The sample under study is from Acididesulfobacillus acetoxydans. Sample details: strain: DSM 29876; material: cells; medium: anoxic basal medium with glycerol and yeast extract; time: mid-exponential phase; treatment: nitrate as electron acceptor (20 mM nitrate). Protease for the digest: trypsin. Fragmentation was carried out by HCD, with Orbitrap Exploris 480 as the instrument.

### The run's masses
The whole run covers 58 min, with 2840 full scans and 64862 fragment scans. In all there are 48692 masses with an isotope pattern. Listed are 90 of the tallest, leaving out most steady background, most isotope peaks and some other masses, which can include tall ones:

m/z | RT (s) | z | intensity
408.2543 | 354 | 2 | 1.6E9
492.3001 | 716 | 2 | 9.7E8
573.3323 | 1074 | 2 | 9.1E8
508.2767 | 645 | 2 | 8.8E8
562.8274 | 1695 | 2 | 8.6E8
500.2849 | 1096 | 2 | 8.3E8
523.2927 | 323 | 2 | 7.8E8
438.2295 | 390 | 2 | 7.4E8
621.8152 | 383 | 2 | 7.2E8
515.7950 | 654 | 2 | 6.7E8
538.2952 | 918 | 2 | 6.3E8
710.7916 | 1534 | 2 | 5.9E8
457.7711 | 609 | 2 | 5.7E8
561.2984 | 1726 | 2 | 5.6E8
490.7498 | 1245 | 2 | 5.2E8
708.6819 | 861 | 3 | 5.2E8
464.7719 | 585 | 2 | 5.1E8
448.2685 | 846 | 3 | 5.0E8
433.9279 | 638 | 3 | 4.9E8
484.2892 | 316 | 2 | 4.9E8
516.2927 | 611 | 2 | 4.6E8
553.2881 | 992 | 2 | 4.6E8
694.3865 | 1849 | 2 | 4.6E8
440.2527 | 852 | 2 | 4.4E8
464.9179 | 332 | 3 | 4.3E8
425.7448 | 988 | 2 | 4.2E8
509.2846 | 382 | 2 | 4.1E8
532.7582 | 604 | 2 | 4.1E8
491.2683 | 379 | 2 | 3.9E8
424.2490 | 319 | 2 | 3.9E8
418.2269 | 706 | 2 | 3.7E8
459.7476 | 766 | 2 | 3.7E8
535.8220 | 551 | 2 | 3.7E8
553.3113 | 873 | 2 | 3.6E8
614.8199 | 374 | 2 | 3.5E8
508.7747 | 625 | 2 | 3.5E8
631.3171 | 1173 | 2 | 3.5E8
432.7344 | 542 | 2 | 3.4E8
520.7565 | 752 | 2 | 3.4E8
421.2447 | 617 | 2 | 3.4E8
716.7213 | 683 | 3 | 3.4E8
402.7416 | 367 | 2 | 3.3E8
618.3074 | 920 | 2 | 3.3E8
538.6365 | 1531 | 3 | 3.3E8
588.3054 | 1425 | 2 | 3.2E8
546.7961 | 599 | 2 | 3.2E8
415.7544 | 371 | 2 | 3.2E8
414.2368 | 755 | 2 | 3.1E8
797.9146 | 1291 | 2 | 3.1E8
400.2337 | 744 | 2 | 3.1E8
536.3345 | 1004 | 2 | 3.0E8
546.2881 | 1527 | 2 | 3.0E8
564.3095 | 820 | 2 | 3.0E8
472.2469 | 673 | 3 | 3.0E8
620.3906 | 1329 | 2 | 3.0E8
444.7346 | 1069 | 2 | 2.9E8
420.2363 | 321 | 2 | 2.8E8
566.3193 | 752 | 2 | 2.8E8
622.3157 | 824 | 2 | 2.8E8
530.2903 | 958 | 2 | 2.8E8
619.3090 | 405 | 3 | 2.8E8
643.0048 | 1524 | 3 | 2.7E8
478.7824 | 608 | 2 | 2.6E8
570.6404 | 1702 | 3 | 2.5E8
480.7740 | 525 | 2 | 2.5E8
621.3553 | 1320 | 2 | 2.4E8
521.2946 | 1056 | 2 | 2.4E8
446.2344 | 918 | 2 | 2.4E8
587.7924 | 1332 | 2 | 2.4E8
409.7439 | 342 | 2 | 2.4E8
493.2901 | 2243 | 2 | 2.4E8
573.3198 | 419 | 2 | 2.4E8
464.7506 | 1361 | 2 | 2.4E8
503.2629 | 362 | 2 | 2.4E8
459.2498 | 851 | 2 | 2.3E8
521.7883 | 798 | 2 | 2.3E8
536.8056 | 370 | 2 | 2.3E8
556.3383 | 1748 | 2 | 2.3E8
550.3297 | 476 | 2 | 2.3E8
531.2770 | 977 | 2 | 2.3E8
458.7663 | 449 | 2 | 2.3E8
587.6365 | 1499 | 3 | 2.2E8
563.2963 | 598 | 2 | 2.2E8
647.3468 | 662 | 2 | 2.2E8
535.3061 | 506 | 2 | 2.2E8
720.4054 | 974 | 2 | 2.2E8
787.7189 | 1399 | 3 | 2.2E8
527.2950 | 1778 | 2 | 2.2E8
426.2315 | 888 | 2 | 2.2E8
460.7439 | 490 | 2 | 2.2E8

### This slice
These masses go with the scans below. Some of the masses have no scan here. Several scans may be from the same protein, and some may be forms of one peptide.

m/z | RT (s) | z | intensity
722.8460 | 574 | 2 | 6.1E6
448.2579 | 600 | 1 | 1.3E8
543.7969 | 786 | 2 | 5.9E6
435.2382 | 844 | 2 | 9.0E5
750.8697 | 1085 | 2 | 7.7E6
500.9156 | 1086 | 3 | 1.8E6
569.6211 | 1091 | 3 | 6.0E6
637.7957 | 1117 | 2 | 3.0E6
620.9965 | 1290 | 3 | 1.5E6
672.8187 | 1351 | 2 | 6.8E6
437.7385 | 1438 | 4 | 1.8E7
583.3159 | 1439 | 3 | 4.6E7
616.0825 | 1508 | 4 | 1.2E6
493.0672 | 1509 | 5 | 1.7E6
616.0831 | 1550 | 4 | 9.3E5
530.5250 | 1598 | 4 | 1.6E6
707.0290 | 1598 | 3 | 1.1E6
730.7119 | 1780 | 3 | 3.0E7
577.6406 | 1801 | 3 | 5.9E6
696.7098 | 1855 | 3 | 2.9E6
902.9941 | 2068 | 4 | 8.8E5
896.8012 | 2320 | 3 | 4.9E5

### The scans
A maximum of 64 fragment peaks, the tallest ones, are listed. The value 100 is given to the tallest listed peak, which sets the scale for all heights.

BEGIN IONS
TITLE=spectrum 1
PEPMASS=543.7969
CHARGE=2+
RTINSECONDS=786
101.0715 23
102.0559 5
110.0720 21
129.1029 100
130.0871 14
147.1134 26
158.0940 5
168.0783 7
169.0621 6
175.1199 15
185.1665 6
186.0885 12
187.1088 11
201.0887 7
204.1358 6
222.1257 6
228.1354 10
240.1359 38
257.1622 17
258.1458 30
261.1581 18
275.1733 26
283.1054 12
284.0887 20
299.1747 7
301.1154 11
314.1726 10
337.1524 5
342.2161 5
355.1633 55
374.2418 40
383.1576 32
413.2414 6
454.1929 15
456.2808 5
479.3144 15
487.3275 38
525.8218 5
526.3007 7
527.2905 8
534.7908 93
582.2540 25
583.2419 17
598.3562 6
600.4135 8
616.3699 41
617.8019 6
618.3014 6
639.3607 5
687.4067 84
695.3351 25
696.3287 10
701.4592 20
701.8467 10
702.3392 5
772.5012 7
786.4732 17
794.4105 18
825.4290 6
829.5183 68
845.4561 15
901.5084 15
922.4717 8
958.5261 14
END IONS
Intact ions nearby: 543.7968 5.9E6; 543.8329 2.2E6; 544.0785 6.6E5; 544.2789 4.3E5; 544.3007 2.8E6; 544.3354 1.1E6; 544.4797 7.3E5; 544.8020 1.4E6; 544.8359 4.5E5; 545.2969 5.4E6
Peptide call: QGDVAEIVQK
How sure: 99%
Could also be: -
Protein: NADH:ubiquinone reductase (H+-translocating) (DEACI_0615, A0A8S0WF70)
Marked peaks:
a1 101.0715
immonium E 102.0559
y1-H2O 129.1029
y1-NH3 130.0871
y1 147.1134
a2 158.0940
b2-H2O 168.0783
b2-NH3 169.0621
b2 186.0885
internal AE 201.0887
internal VQ 228.1354
y2-H2O 257.1622
y2-NH3 258.1458
y2 275.1733
b3-H2O 283.1054
b3-NH3 284.0887
b3 301.1154
internal AEI 314.1726
y3 374.2418
b4-NH3 383.1576
internal VAEI 413.2414
b5-NH3 454.1929
y4 487.3275
prec-H2O++ 534.7908
b6-H2O 582.2540
b6-NH3 583.2419
y5-H2O 598.3562
y5 616.3699
y6 687.4067
b7-H2O 695.3351
b7-NH3 696.3287
y7 786.4732
b8-H2O 794.4105
y8 901.5084
b9-H2O 922.4717
y9 958.5261

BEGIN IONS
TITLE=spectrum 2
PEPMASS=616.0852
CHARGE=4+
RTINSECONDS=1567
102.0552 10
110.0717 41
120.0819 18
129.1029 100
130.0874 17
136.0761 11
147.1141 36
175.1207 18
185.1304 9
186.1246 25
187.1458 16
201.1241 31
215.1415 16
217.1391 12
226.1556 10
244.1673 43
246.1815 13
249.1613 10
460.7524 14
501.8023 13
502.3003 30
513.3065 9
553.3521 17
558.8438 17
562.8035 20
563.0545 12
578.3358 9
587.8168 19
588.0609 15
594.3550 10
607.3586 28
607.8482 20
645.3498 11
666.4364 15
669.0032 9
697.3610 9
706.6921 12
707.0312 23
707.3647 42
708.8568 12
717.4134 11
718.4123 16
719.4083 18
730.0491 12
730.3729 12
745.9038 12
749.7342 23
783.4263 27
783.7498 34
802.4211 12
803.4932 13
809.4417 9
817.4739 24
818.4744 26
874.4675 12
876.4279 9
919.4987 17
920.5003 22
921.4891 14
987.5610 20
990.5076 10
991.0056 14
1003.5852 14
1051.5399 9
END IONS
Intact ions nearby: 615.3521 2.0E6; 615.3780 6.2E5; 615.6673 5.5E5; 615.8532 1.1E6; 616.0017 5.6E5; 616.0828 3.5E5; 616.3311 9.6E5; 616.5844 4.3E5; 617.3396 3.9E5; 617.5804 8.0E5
Peptide call: ITKGEGKEEDLDTLEHLAHVVK
How sure: 90%
Could also be: -
Protein: NADH:ubiquinone reductase (H+-translocating) (DEACI_0615, A0A8S0WF70)
Marked peaks:
immonium E 102.0552
immonium H 110.0717
y1-H2O 129.1029
y1-NH3 130.0874
y1 147.1141
a2 187.1458
b2 215.1415
y2 246.1815
y5 553.3521
y21++++ 587.8168
y6 666.4364
y19+++ 707.0312
y19+++ iso1 707.3647
b13++ 708.8568
y20+++ 749.7342
y21+++ 783.4263
y7 803.4932
y15++ 874.4675
b18++ 990.5076
b18++ iso1 991.0056
y19-NH3++ 1051.5399

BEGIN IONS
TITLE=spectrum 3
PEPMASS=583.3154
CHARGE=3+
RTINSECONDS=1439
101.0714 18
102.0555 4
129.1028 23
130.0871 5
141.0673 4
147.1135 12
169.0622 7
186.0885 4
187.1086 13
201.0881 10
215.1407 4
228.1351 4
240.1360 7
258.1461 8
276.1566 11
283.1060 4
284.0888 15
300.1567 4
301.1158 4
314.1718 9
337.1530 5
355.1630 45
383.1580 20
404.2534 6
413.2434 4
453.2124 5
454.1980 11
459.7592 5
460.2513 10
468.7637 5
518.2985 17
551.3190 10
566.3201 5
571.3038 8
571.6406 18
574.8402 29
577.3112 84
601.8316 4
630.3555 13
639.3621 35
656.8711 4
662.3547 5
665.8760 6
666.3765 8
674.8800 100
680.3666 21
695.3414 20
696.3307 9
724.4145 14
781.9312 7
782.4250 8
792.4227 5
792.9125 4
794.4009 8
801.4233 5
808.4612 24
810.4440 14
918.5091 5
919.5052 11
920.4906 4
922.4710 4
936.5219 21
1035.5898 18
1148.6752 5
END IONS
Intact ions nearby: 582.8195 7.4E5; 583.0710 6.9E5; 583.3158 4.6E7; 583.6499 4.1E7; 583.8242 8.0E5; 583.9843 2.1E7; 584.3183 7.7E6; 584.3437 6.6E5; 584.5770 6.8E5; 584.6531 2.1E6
Against scan 1, the neutral mass is about 661.35 Da heavier. Shared peaks include that scan's b2, b3 and y1. Shifted by that mass: scan 1's y2 to 936.5219 (y7 here), y3 to 1035.5898 (y8 here), y4 to 1148.6752 (y9 here).
Peptide call: QGDVAEIVQKEFKEK
How sure: 99%
Could also be: -
Protein: NADH:ubiquinone reductase (H+-translocating) (DEACI_0615, A0A8S0WF70)
Marked peaks:
a1 101.0714
immonium E 102.0555
y1-H2O 129.1028
y1-NH3 130.0871
y1 147.1135
b2-NH3 169.0622
b2 186.0885
internal AE 201.0881
internal VQ 228.1351
y2-H2O 258.1461
y2 276.1566
b3-H2O 283.1060
b3-NH3 284.0888
internal VAE 300.1567
b3 301.1158
internal AEI 314.1718
b4-NH3 383.1580
y3 404.2534
internal VAEI 413.2434
b5-H2O 453.2124
b5-NH3 454.1980
y7-H2O++ 459.7592
y7-NH3++ 460.2513
y7++ 468.7637
y8++ 518.2985
y4 551.3190
y9++ 574.8402
prec-H2O+++ 577.3112
y10-H2O++ 630.3555
y10++ 639.3621
y5-H2O 662.3547
y11-H2O++ 665.8760
y11-H2O++ iso1 666.3765
y11++ 674.8800
y5 680.3666
b7-H2O 695.3414
b7-NH3 696.3307
y12++ 724.4145
y13++ 781.9312
b14++ 801.4233
y6 808.4612
y14++ 810.4440
y7-H2O 918.5091
b9-H2O 922.4710
y7 936.5219
y8 1035.5898
y9 1148.6752

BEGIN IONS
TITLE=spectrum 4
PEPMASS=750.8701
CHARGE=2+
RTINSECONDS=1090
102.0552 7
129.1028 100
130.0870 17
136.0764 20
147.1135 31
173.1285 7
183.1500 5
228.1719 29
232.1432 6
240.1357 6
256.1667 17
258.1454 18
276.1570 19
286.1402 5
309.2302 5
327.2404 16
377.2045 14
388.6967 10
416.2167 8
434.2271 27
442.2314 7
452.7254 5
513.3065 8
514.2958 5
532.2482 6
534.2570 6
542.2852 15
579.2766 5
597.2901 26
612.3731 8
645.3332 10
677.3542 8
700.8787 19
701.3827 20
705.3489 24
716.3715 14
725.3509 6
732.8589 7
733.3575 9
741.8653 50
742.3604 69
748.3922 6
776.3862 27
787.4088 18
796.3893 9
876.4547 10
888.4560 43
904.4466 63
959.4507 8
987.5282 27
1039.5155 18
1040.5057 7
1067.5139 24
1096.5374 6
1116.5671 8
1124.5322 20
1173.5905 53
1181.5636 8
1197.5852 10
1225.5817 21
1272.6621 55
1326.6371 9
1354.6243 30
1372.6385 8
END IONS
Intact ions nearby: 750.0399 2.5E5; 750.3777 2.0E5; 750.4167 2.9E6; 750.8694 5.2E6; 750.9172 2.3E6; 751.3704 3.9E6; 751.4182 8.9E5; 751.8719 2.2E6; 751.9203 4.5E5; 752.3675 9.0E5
Peptide call: RGAAWYAQYGTEK
How sure: 99%
Could also be: -
Protein: NADH:ubiquinone reductase (H+-translocating) (DEACI_0615, A0A8S0WF70)
Marked peaks:
immonium E 102.0552
y1-H2O 129.1028
y1-NH3 130.0870
immonium Y 136.0764
y1 147.1135
y2-H2O 258.1454
y2 276.1570
y3 377.2045
b7++ 388.6967
y4-H2O 416.2167
y4 434.2271
b8++ 452.7254
b9++ 534.2570
b5 542.2852
y5-H2O 579.2766
y5 597.2901
a6 677.3542
b6 705.3489
y6 725.3509
prec-H2O++ 741.8653
prec-NH3++ 742.3604
a7 748.3922
b7 776.3862
y7 796.3893
a8 876.4547
b8 904.4466
y8 959.4507
a9 1039.5155
b9 1067.5139
a10 1096.5374
b10 1124.5322
a11 1197.5852
b11 1225.5817
a12 1326.6371
b12 1354.6243
Probably mixed in: VKVGEVTAALNGEGR, 2+, precursor 750.41. Ions: b2 228.1719, y2 232.1432, b3 327.2404, b5 513.3065, y5 532.2482, b6 612.3731, y6 645.3332, y7 716.3715, y8 787.4088, y9 888.4560, y10 987.5282, y11 1116.5671, y12 1173.5905, y13 1272.6621

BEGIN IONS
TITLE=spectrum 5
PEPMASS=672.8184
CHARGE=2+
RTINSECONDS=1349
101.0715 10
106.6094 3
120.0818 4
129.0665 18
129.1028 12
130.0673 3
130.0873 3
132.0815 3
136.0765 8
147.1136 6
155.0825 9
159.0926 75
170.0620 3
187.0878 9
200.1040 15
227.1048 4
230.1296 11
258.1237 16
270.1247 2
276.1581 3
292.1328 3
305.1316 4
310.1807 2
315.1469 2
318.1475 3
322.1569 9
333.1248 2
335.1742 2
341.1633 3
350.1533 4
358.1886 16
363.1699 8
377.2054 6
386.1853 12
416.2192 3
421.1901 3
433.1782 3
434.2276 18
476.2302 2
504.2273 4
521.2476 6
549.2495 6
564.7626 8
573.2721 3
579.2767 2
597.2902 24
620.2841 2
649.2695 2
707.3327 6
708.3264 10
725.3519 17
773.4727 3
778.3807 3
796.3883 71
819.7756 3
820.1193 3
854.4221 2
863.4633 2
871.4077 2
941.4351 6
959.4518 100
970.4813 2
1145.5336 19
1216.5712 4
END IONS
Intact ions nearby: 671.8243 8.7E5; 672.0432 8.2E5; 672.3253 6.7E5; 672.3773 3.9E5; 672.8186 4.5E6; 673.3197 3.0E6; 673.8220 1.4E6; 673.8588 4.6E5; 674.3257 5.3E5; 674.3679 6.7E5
Compared with scan 4, the neutral mass is about 156.10 Da lighter. The peaks in common include scan 4's y1, y2, y3, y4, y5, y6, y7 and y8. Shifted by that mass: that scan's b5 to 386.1853 (b4 here), b6 to 549.2495 (b5 here), b7 to 620.2841 (b6 here).
Peptide call: GAAWYAQYGTEK
How sure: 99%
Could also be: -
Protein: NADH:ubiquinone reductase (H+-translocating) (DEACI_0615, A0A8S0WF70)
Marked peaks:
a2 101.0715
b2 129.0665
y1-H2O 129.1028
y1-NH3 130.0873
immonium Y 136.0765
y1 147.1136
immonium W 159.0926
b3 200.1040
internal AW-CO 230.1296
internal AW 258.1237
y2 276.1581
internal QY 292.1328
internal WY-CO 322.1569
internal WY 350.1533
a4 358.1886
internal YAQ 363.1699
y3 377.2054
b4 386.1853
y4-H2O 416.2192
internal AWY 421.1901
y4 434.2276
b5 549.2495
y9-NH3++ 564.7626
y9++ 573.2721
y5-H2O 579.2767
y5 597.2902
b6 620.2841
y6-NH3 708.3264
y6 725.3519
y7-H2O 778.3807
y7 796.3883
y8-H2O 941.4351
y8 959.4518
y9 1145.5336
y10 1216.5712

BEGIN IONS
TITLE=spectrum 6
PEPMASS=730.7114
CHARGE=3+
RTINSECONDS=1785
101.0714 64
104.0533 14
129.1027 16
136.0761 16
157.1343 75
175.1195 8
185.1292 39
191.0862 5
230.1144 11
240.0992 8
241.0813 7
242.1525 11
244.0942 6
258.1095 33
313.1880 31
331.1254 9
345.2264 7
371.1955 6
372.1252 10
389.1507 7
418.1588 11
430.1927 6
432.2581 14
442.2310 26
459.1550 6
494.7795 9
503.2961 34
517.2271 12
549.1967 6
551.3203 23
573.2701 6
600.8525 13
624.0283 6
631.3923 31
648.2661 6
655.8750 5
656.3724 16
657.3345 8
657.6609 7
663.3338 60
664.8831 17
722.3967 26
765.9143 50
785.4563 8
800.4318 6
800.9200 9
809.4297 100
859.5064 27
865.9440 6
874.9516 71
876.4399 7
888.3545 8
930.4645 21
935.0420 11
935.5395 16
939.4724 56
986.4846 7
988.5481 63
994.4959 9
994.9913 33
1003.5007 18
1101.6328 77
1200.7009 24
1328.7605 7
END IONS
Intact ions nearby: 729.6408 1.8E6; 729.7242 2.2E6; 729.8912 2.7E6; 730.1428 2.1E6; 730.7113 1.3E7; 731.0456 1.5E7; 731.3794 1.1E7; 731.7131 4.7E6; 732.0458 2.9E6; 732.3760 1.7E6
Peptide call: ALQEMSSDQVIEEVKASGLR
How sure: 99%
Could also be: -
Protein: NADH:ubiquinone reductase (H+-translocating) (DEACI_0615, A0A8S0WF70)
Marked peaks:
immonium Q 101.0714
immonium M 104.0533
a2 157.1343
y1 175.1195
b2 185.1292
internal QE-CO 230.1144
internal QE-H2O 240.0992
internal LQ 242.1525
internal DQ 244.0942
internal QE 258.1095
b3 313.1880
internal SDQ 331.1254
y3 345.2264
internal LQE 371.1955
internal QEM 389.1507
internal SSDQ 418.1588
internal SDQV 430.1927
y4 432.2581
b4 442.2310
y9++ 494.7795
y5 503.2961
y10++ 551.3203
b5 573.2701
y11++ 600.8525
y6 631.3923
y12-H2O++ 655.8750
y12-NH3++ 656.3724
y12++ 664.8831
y13++ 722.3967
y14++ 765.9143
y15-H2O++ 800.4318
y15-NH3++ 800.9200
y15++ 809.4297
y8 859.5064
y16-H2O++ 865.9440
y16++ 874.9516
y17-H2O++ 930.4645
y17++ 939.4724
y9 988.5481
y18-H2O++ 994.4959
y18-NH3++ 994.9913
y18++ 1003.5007
y10 1101.6328
y11 1200.7009
y12 1328.7605

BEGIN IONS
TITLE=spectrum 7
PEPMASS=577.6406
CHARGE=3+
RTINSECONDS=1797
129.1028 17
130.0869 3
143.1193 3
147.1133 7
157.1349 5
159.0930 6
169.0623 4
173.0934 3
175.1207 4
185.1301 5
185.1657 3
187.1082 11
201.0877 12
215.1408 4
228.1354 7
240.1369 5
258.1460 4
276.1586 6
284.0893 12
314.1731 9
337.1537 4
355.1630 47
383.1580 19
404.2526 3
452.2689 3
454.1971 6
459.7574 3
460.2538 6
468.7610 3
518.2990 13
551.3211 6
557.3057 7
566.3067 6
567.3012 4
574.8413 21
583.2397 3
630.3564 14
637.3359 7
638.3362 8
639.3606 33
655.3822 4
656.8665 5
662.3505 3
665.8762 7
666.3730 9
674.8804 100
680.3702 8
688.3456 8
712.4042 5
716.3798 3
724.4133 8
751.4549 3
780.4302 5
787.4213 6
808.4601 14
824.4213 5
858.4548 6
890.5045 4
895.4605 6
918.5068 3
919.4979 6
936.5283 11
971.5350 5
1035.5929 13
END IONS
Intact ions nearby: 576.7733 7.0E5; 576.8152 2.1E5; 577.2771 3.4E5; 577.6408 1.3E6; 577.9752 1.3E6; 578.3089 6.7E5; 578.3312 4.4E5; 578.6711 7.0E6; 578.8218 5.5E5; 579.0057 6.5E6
Compared with scan 3, this peptide measures about 17.02 Da lighter. Recurring here: scan 3's y7, y7++, y8, y8++, y9++, y10++, y11++ and y12++. Moved by the same mass: that scan's b2 to 169.0623, b3 to 284.0893.
Peptide call: [Gln->pyro-Glu]-QGDVAEIVQKEFKEK
How sure: 99%
Could also be: -
Protein: NADH:ubiquinone reductase (H+-translocating) (DEACI_0615, A0A8S0WF70)
Marked peaks:
y1-H2O 129.1028
y1-NH3 130.0869
y1 147.1133
b2 169.0623
internal AE-CO 173.0934
internal AE 201.0877
internal VQ 228.1354
y2-H2O 258.1460
y2 276.1586
b3 284.0893
internal AEI 314.1731
a4 355.1630
b4 383.1580
y3 404.2526
b5 454.1971
y7-H2O++ 459.7574
y7-NH3++ 460.2538
y7++ 468.7610
y8++ 518.2990
y4 551.3211
y9++ 574.8413
b6 583.2397
y10-H2O++ 630.3564
y10++ 639.3606
y5-H2O 662.3505
y11-H2O++ 665.8762
y11-NH3++ 666.3730
y11++ 674.8804
y5 680.3702
y12++ 724.4133
y6 808.4601
y7-H2O 918.5068
y7-NH3 919.4979
y7 936.5283
y8 1035.5929

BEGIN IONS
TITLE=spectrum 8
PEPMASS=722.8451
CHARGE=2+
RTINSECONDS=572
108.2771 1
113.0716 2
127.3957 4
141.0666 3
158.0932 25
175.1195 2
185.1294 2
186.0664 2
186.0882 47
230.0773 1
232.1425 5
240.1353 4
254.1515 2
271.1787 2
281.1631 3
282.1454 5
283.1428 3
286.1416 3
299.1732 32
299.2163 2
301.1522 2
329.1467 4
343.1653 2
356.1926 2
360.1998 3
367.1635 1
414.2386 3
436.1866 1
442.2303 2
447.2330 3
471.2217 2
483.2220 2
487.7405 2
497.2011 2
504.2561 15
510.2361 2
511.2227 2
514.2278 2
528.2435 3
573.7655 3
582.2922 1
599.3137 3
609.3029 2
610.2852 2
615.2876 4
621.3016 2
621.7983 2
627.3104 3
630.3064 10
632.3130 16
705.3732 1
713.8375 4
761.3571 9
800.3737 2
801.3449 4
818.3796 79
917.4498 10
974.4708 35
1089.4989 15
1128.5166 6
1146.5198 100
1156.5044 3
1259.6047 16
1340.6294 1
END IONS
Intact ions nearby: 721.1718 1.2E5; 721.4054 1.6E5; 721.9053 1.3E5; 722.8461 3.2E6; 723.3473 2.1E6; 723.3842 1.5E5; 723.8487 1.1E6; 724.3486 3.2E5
Peptide call: NAIGDGVGEQGSQGR
How sure: 99%
Could also be: -
Protein: Dipeptidase 2 (DEACI_0363, A0A8S0W4K6)
Marked peaks:
a2 158.0932
y1 175.1195
internal AI 185.1294
b2 186.0882
internal GDG 230.0773
y2 232.1425
a3 271.1787
b3-H2O 281.1631
b3-NH3 282.1454
internal IGD 286.1416
b3 299.1732
internal GDGV 329.1467
internal IGDG 343.1653
b4 356.1926
y3 360.1998
y4 447.2330
b5 471.2217
y10++ 487.7405
y5 504.2561
b6-H2O 510.2361
b6-NH3 511.2227
b6 528.2435
y12++ 573.7655
a7 599.3137
b7-H2O 609.3029
b7-NH3 610.2852
y6-NH3 615.2876
y13-H2O++ 621.3016
y13-NH3++ 621.7983
b7 627.3104
y13++ 630.3064
y6 632.3130
prec-H2O++ 713.8375
y7 761.3571
y8-H2O 800.3737
y8 818.3796
y9 917.4498
y10 974.4708
y11 1089.4989
y12-H2O 1128.5166
y12 1146.5198
y13 1259.6047

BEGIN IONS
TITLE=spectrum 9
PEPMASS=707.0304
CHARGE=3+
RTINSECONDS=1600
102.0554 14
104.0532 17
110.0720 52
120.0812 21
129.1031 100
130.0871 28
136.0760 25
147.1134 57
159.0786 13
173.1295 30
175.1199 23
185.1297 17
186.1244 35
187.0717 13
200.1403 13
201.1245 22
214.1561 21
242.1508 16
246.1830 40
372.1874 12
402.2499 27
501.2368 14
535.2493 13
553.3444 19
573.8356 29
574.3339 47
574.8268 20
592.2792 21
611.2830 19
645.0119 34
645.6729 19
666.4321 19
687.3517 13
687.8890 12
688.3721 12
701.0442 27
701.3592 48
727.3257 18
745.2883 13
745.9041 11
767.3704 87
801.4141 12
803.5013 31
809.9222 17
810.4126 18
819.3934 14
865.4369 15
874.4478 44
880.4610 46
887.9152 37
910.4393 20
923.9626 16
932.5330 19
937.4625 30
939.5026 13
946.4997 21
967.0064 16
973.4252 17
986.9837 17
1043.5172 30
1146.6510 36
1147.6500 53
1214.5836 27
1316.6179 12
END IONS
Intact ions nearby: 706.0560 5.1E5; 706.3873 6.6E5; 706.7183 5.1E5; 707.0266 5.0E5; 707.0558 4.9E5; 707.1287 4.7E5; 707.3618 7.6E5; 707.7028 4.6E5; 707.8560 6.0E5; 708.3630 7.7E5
Compared with scan 2, the neutral mass is about 342.24 Da lighter. Shared peaks include that scan's y1, y2, y5, y6, y7 and y15++. Shifted by that mass, divided by the ion's charge: scan 2's b18++ to 819.3934 (b15++ here).
Peptide call: GEGKEEDLDTLEHLAHVVK
How sure: 99%
Could also be: -
Protein: NADH:ubiquinone reductase (H+-translocating) (DEACI_0615, A0A8S0WF70)
Marked peaks:
immonium E 102.0554
immonium H 110.0720
y1-H2O 129.1031
y1-NH3 130.0871
y1 147.1134
a2 159.0786
y3++ 173.1295
internal LA 185.1297
internal GK 186.1244
b2 187.0717
y2 246.1830
b4 372.1874
y7++ 402.2499
b5 501.2368
y5 553.3444
y10++ 573.8356
y6 666.4321
y12++ 687.8890
prec-NH3+++ 701.3592
b13++ 727.3257
b7 745.2883
y14-NH3++ 801.4141
y7 803.5013
y14++ 809.9222
b15++ 819.3934
y15-H2O++ 865.4369
y15++ 874.4478
b16++ 887.9152
y8 932.5330
b17++ 937.4625
y17++ 967.0064
b9 973.4252
b18++ 986.9837
y10 1146.6510
Probably mixed in: SLGNYIGVYESGR, 2+, precursor 707.86. Ions: y1 175.1199, b2 201.1245, b5 535.2493, y5 611.2830, y7 767.3704, y9 1043.5172, y11 1214.5836

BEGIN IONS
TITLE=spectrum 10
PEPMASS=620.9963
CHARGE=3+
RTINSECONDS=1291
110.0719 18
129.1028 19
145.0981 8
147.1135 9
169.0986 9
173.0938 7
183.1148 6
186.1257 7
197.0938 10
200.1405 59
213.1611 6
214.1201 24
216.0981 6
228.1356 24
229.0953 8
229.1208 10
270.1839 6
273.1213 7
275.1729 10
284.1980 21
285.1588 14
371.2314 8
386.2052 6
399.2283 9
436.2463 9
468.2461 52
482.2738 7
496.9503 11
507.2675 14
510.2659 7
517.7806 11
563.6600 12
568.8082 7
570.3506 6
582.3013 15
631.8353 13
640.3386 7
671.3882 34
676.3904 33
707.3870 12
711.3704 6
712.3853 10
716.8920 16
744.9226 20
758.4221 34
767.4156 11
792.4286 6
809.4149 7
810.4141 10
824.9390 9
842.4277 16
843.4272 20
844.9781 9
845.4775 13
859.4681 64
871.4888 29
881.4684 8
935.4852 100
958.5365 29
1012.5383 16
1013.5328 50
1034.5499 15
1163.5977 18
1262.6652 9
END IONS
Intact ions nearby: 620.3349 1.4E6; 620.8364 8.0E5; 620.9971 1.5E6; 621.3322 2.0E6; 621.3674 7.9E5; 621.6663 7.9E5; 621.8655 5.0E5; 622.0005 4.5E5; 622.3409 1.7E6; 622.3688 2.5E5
Peptide call: VNNTGLVEVPMGM[Oxidation]SLRK
How sure: 95%
Could also be: -
Protein: NADH:ubiquinone reductase (H+-translocating) (DEACI_0615, A0A8S0WF70)
Marked peaks:
y1-H2O 129.1028
y1 147.1135
a2 186.1257
b2-NH3 197.0938
y3-NH3++ 200.1405
b2 214.1201
internal GLV 270.1839
internal NTG 273.1213
internal TGLV 371.2314
internal NTGL 386.2052
internal GLVE 399.2283
y8-CH4SO++ 436.2463
y8++ 468.2461
y9++ 517.7806
y10++ 582.3013
y11++ 631.8353
y6 707.3870
y13++ 716.8920
y14++ 767.4156
b8-H2O 809.4149
y8-CH4SO 871.4888
y8 935.4852
y9 1034.5499
y10 1163.5977
y11 1262.6652

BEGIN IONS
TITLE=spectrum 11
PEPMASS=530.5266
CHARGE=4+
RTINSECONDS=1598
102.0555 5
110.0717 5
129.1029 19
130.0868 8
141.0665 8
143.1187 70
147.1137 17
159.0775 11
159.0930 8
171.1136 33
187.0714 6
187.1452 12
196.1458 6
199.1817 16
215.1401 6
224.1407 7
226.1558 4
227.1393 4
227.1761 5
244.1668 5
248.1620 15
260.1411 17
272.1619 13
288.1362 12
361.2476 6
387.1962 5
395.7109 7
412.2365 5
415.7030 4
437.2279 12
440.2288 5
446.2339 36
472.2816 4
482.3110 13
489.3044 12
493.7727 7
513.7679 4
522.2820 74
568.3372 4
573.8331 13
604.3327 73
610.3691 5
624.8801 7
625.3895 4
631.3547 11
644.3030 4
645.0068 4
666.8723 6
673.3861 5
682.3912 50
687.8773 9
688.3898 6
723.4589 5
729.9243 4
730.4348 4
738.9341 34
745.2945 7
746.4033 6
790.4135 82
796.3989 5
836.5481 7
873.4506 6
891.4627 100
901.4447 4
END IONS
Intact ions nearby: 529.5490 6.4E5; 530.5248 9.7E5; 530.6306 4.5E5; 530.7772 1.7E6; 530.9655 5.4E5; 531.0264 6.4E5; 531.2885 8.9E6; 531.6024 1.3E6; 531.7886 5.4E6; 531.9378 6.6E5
The same neutral mass as scan 9, at another charge and at about the same time. The peaks in common include scan 9's b2, b7, y1, y10++ and y12++.
Peptide call: GEGKEEDLDTLEHLAHVVK
How sure: 90%
Could also be: -
Protein: NADH:ubiquinone reductase (H+-translocating) (DEACI_0615, A0A8S0WF70)
Marked peaks:
immonium E 102.0555
immonium H 110.0717
y1-H2O 129.1029
y1-NH3 130.0868
y1 147.1137
a2 159.0775
b2 187.0714
y4 482.3110
y10++ 573.8331
y11++ 631.3547
y17+++ 645.0068
y12++ 687.8773
b7 745.2945
Probably mixed in: GLTWDQLTK, 2+, precursor 531.29. Ions: b2 171.1136, y2 248.1620, b3 272.1619, y3 361.2476, y4 489.3044, y5 604.3327, y6 790.4135, y7 891.4627

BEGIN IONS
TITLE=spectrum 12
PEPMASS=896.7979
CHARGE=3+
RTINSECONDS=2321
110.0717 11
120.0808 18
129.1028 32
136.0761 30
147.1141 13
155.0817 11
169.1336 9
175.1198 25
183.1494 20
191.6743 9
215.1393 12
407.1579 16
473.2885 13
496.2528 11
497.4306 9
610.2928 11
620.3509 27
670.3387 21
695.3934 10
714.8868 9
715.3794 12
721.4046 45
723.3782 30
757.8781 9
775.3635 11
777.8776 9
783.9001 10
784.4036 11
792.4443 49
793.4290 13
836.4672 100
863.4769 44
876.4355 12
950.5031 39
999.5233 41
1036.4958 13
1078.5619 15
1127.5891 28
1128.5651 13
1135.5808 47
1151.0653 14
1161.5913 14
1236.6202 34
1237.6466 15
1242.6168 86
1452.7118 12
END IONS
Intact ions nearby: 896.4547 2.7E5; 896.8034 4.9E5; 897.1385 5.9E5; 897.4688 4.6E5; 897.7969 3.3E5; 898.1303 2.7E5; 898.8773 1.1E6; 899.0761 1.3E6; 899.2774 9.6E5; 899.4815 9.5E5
Peptide call: [Gln->pyro-Glu]-QRVENLLYQDPLTGQSAATFANIR
How sure: 99%
Could also be: -
Protein: NADH:ubiquinone reductase (H+-translocating) (DEACI_0615, A0A8S0WF70)
Marked peaks:
immonium F 120.0808
immonium Y 136.0761
y1 175.1198
internal LT 215.1393
internal YQD 407.1579
y4 473.2885
b4 496.2528
b5 610.2928
y5 620.3509
b11++ 670.3387
y14-H2O++ 714.8868
y14-NH3++ 715.3794
y6 721.4046
b6 723.3782
y7 792.4443
b7 836.4672
y8 863.4769
y9 950.5031
b8 999.5233
y10 1078.5619
b9 1127.5891
y11 1135.5808
y21++ 1161.5913
y12 1236.6202
b10 1242.6168

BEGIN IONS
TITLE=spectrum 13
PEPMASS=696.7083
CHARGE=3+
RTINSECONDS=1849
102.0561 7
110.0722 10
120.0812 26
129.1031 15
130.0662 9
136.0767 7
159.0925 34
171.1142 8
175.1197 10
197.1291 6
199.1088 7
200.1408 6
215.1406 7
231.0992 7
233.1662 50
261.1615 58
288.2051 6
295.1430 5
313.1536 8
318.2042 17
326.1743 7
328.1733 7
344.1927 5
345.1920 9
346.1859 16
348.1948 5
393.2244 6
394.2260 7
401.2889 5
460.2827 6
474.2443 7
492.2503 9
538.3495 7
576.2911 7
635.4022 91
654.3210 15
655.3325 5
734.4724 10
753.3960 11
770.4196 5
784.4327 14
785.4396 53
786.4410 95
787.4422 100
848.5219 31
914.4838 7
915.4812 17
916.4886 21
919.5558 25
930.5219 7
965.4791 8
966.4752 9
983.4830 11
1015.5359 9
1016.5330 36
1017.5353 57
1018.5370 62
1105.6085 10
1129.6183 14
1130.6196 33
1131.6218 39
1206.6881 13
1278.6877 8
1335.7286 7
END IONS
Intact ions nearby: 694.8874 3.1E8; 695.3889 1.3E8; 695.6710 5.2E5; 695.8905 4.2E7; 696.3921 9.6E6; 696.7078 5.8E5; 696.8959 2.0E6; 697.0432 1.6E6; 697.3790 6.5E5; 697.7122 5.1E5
Peptide call: PTNINNVETWANVPHILR
How sure: 99%
Could also be: -
Protein: NADH:ubiquinone reductase (H+-translocating) (DEACI_0615, A0A8S0WF70)
Marked peaks:
immonium E 102.0561
immonium H 110.0722
immonium W 159.0925
a2 171.1142
y1 175.1197
b2 199.1088
y4-NH3++ 261.1615
y2 288.2051
b3-H2O 295.1430
b3 313.1536
y5++ 318.2042
y3 401.2889
y8++ 460.2827
y4 538.3495
y5 635.4022
b6 654.3210
y6 734.4724
b7 753.3960
y7 848.5219
y8 919.5558
b9-H2O 965.4791
b9-NH3 966.4752
b9 983.4830
y10 1206.6881
y11 1335.7286

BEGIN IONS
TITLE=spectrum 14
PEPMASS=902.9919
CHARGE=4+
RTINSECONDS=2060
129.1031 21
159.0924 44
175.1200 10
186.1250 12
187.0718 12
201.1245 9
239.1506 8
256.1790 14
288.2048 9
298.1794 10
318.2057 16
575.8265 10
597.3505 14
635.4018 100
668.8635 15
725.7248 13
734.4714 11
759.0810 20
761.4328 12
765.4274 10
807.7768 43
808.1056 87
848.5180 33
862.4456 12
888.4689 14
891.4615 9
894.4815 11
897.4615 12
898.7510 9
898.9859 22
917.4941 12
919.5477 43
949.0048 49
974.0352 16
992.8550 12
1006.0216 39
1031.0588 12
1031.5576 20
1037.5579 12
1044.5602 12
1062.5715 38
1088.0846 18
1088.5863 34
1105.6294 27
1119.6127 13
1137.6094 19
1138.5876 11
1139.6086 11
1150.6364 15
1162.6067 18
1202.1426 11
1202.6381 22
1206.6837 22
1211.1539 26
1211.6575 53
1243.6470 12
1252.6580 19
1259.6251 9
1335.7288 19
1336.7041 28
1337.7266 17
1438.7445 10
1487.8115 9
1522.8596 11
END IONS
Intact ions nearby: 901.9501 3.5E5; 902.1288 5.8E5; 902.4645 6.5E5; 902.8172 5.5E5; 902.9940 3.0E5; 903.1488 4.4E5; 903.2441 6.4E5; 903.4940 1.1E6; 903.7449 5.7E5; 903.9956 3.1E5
Compared with scan 13, this peptide measures about 1520.84 Da heavier. The peaks in common include scan 13's y2, y5, y5++, y6, y7, y8, y10 and y11.
Peptide call: VRPPFPAQSGLWGKPTNINNVETWANVPHILR
How sure: 99%
Could also be: -
Protein: NADH:ubiquinone reductase (H+-translocating) (DEACI_0615, A0A8S0WF70)
Marked peaks:
immonium W 159.0924
y1 175.1200
internal GK 186.1250
b2-NH3 239.1506
b2 256.1790
y2 288.2048
y5++ 318.2057
b11++ 575.8265
b5 597.3505
y5 635.4018
b12++ 668.8635
b20+++ 725.7248
y6 734.4714
b14++ 761.4328
y7 848.5180
y15++ 888.4689
b24+++ 897.4615
b17++ 917.4941
y8 919.5477
b18++ 974.0352
b19++ 1031.0588
b19++ iso1 1031.5576
b10 1037.5579
y18++ 1044.5602
b20++ 1088.0846
y9-NH3 1088.5863
y9 1105.6294
b21++ 1137.6094
b11 1150.6364
b22++ 1202.1426
b22++ iso1 1202.6381
y10 1206.6837
b23-H2O++ 1243.6470
b23++ 1252.6580
y11 1335.7288
b12 1336.7041

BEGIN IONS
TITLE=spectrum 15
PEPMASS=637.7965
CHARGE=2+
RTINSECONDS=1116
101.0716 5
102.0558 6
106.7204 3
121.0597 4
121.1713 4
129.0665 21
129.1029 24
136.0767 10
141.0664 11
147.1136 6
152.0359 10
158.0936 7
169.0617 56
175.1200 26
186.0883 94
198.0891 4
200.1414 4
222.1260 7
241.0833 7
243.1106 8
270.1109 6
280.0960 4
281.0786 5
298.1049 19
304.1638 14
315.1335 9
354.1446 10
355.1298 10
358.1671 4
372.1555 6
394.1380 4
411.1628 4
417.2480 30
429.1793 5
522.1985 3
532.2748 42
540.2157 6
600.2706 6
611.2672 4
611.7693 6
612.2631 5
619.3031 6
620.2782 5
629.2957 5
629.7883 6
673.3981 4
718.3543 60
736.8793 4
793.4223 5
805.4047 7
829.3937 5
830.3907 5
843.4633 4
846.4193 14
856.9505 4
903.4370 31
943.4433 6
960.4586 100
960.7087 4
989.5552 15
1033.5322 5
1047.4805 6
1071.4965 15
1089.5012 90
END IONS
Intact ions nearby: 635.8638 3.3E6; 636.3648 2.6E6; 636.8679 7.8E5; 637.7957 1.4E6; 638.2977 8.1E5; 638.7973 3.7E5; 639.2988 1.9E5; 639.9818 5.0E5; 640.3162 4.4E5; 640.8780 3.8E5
Peptide call: GQEGGQWDLER
How sure: 99%
Could also be: -
Protein: Dipeptidase 2 (DEACI_0363, A0A8S0W4K6)
Marked peaks:
immonium Q 101.0716
immonium E 102.0558
a2 158.0936
b2-NH3 169.0617
y1 175.1200
b2 186.0883
internal GGQ 243.1106
b3-NH3 298.1049
y2 304.1638
b3 315.1335
b4-H2O 354.1446
b4-NH3 355.1298
b4 372.1555
b5-H2O 411.1628
y3 417.2480
b5 429.1793
y4 532.2748
y5 718.3543
y6-NH3 829.3937
y6-NH3 iso1 830.3907
y6 846.4193
y7 903.4370
y8 960.4586
y9-H2O 1071.4965
y9 1089.5012

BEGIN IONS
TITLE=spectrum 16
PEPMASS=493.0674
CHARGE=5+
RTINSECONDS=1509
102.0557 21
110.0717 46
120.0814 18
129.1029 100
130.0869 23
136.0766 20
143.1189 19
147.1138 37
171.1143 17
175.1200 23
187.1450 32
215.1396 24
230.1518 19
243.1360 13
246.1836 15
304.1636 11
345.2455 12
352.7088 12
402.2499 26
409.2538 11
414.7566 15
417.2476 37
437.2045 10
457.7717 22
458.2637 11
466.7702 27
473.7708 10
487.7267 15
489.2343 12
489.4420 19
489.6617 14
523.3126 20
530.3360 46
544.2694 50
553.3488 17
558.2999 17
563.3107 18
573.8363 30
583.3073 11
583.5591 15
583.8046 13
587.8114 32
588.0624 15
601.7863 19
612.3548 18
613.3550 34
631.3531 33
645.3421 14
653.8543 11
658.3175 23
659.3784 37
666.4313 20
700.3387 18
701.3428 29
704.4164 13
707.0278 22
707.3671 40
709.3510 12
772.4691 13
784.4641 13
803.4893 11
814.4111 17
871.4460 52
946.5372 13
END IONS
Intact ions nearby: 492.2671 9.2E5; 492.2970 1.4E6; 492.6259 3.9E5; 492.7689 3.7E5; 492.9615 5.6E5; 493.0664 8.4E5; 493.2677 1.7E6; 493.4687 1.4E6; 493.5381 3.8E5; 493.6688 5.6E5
The same neutral mass as scan 2, at another charge. Shared peaks include that scan's b2, y1, y2, y5, y6, y7 and y19+++.
Peptide call: ITKGEGKEEDLDTLEHLAHVVK
How sure: 99%
Could also be: -
Protein: NADH:ubiquinone reductase (H+-translocating) (DEACI_0615, A0A8S0WF70)
Marked peaks:
immonium E 102.0557
immonium H 110.0717
y1-H2O 129.1029
y1-NH3 130.0869
y1 147.1138
a2 187.1450
b2 215.1396
y2 246.1836
y3 345.2455
y7++ 402.2499
y8-H2O++ 457.7717
y8-NH3++ 458.2637
y8++ 466.7702
prec-NH3^5 489.6617
y9++ 523.3126
b10++ 544.2694
y5 553.3488
y10++ 573.8363
y15+++ 583.3073
y11++ 631.3531
b12++ 658.3175
y6 666.4313
b13-NH3++ 700.3387
y19+++ 707.0278
y19+++ iso1 707.3671
y7 803.4893

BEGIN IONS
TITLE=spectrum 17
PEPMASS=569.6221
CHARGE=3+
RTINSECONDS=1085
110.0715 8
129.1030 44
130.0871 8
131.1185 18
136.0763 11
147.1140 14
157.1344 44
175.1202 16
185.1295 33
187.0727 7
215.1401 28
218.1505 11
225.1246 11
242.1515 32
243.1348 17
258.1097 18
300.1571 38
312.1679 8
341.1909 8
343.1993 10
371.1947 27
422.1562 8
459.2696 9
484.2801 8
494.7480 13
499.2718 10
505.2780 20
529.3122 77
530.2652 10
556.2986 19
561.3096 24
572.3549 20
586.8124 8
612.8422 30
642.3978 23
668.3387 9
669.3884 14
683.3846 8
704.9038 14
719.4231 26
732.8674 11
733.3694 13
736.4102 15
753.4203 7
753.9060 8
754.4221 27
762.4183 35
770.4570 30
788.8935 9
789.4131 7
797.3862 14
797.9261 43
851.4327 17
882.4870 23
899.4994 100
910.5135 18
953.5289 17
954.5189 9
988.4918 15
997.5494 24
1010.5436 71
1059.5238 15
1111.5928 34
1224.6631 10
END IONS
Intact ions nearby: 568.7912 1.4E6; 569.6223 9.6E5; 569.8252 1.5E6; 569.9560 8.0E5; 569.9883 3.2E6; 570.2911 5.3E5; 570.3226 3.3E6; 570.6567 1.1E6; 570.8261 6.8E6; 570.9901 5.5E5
Peptide call: IEEYIAHDGYQGIAK
How sure: 99%
Could also be: -
Protein: NADH:ubiquinone reductase (H+-translocating) (DEACI_0615, A0A8S0WF70)
Marked peaks:
immonium H 110.0715
y1-H2O 129.1030
y1-NH3 130.0871
immonium Y 136.0763
y1 147.1140
a2 215.1401
y2 218.1505
b2-H2O 225.1246
b2 243.1348
y9++ 494.7480
y10++ 530.2652
y11++ 586.8124
y12++ 668.3387
y13++ 732.8674
y13++ iso1 733.3694
y7 736.4102
y14++ 797.3862
y8 851.4327
y9 988.4918
y10 1059.5238
Probably mixed in: IADALLNSGVADKVGHK, 3+, precursor 569.99. Ions: b2 185.1295, b3 300.1571, b4 371.1947, b5 484.2801, y6 683.3846, y7 754.4221, y9 910.5135, y10 997.5494, y11 1111.5928

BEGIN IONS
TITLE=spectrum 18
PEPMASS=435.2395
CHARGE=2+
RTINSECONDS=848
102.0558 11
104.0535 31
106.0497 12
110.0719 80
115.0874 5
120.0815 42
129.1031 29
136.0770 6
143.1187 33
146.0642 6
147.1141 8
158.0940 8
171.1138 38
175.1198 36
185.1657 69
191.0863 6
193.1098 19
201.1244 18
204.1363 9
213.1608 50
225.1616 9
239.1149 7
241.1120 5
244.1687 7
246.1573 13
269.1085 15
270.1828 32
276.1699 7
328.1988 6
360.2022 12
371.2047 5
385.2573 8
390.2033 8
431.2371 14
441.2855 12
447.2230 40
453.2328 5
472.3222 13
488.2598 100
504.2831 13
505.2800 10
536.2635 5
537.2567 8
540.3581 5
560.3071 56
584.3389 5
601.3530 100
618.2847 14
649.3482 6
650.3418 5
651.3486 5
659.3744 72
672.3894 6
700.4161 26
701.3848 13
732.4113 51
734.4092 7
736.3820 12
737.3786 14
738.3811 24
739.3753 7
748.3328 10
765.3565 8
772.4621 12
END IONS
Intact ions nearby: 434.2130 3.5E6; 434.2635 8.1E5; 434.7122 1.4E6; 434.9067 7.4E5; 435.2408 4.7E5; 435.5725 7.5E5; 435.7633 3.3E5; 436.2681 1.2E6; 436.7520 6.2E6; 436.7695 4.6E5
Peptide call: HMEIAIR
How sure: 90%
Could also be: -
Protein: NADH:ubiquinone reductase (H+-translocating) (DEACI_0615, A0A8S0WF70)
Marked peaks:
immonium E 102.0558
immonium M 104.0535
immonium H 110.0719
y1-NH3 158.0940
y1 175.1198
a2 241.1120
b2 269.1085
y4 472.3222
y5-NH3 584.3389
y6 732.4113

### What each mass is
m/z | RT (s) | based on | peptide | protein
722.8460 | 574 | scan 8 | NAIGDGVGEQGSQGR | Dipeptidase 2 (A0A8S0W4K6)
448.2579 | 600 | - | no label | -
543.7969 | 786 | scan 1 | QGDVAEIVQK | NADH:ubiquinone reductase (H+-translocating) (A0A8S0WF70)
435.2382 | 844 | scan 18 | HMEIAIR | NADH:ubiquinone reductase (H+-translocating) (A0A8S0WF70)
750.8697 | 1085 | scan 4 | RGAAWYAQYGTEK | NADH:ubiquinone reductase (H+-translocating) (A0A8S0WF70)
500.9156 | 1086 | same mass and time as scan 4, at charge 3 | RGAAWYAQYGTEK | NADH:ubiquinone reductase (H+-translocating) (A0A8S0WF70)
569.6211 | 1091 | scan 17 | IEEYIAHDGYQGIAK | NADH:ubiquinone reductase (H+-translocating) (A0A8S0WF70)
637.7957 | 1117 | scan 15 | GQEGGQWDLER | Dipeptidase 2 (A0A8S0W4K6)
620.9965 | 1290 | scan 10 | VNNTGLVEVPMGM[Oxidation]SLRK | NADH:ubiquinone reductase (H+-translocating) (A0A8S0WF70)
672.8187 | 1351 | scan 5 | GAAWYAQYGTEK | NADH:ubiquinone reductase (H+-translocating) (A0A8S0WF70)
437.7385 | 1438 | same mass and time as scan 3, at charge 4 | QGDVAEIVQKEFKEK | NADH:ubiquinone reductase (H+-translocating) (A0A8S0WF70)
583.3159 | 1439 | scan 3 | QGDVAEIVQKEFKEK | NADH:ubiquinone reductase (H+-translocating) (A0A8S0WF70)
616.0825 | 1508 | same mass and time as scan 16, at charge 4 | ITKGEGKEEDLDTLEHLAHVVK | NADH:ubiquinone reductase (H+-translocating) (A0A8S0WF70)
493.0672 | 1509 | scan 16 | ITKGEGKEEDLDTLEHLAHVVK | NADH:ubiquinone reductase (H+-translocating) (A0A8S0WF70)
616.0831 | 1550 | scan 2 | ITKGEGKEEDLDTLEHLAHVVK | NADH:ubiquinone reductase (H+-translocating) (A0A8S0WF70)
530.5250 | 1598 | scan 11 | GEGKEEDLDTLEHLAHVVK | NADH:ubiquinone reductase (H+-translocating) (A0A8S0WF70)
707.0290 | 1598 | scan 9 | GEGKEEDLDTLEHLAHVVK | NADH:ubiquinone reductase (H+-translocating) (A0A8S0WF70)
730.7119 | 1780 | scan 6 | ALQEMSSDQVIEEVKASGLR | NADH:ubiquinone reductase (H+-translocating) (A0A8S0WF70)
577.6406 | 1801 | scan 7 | [Gln->pyro-Glu]-QGDVAEIVQKEFKEK | NADH:ubiquinone reductase (H+-translocating) (A0A8S0WF70)
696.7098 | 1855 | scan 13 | PTNINNVETWANVPHILR | NADH:ubiquinone reductase (H+-translocating) (A0A8S0WF70)
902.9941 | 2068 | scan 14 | VRPPFPAQSGLWGKPTNINNVETWANVPHILR | NADH:ubiquinone reductase (H+-translocating) (A0A8S0WF70)
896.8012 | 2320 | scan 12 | [Gln->pyro-Glu]-QRVENLLYQDPLTGQSAATFANIR | NADH:ubiquinone reductase (H+-translocating) (A0A8S0WF70)

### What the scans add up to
- Scans 1, 2, 3, 4, 5, 6, 7, 9, 10, 11, 12, 13, 14, 16, 17 and 18: 13 peptides of NADH:ubiquinone reductase (H+-translocating) (DEACI_0615, A0A8S0WF70). These scans cover residues 129-167, 188-222, 303-309, 360-404, 417-433 and 532-553 of its 654 residues.
- Scans 8 and 15: 2 peptides of Dipeptidase 2 (DEACI_0363, A0A8S0W4K6). These scans cover residues 26-36 and 138-152 of its 316 residues.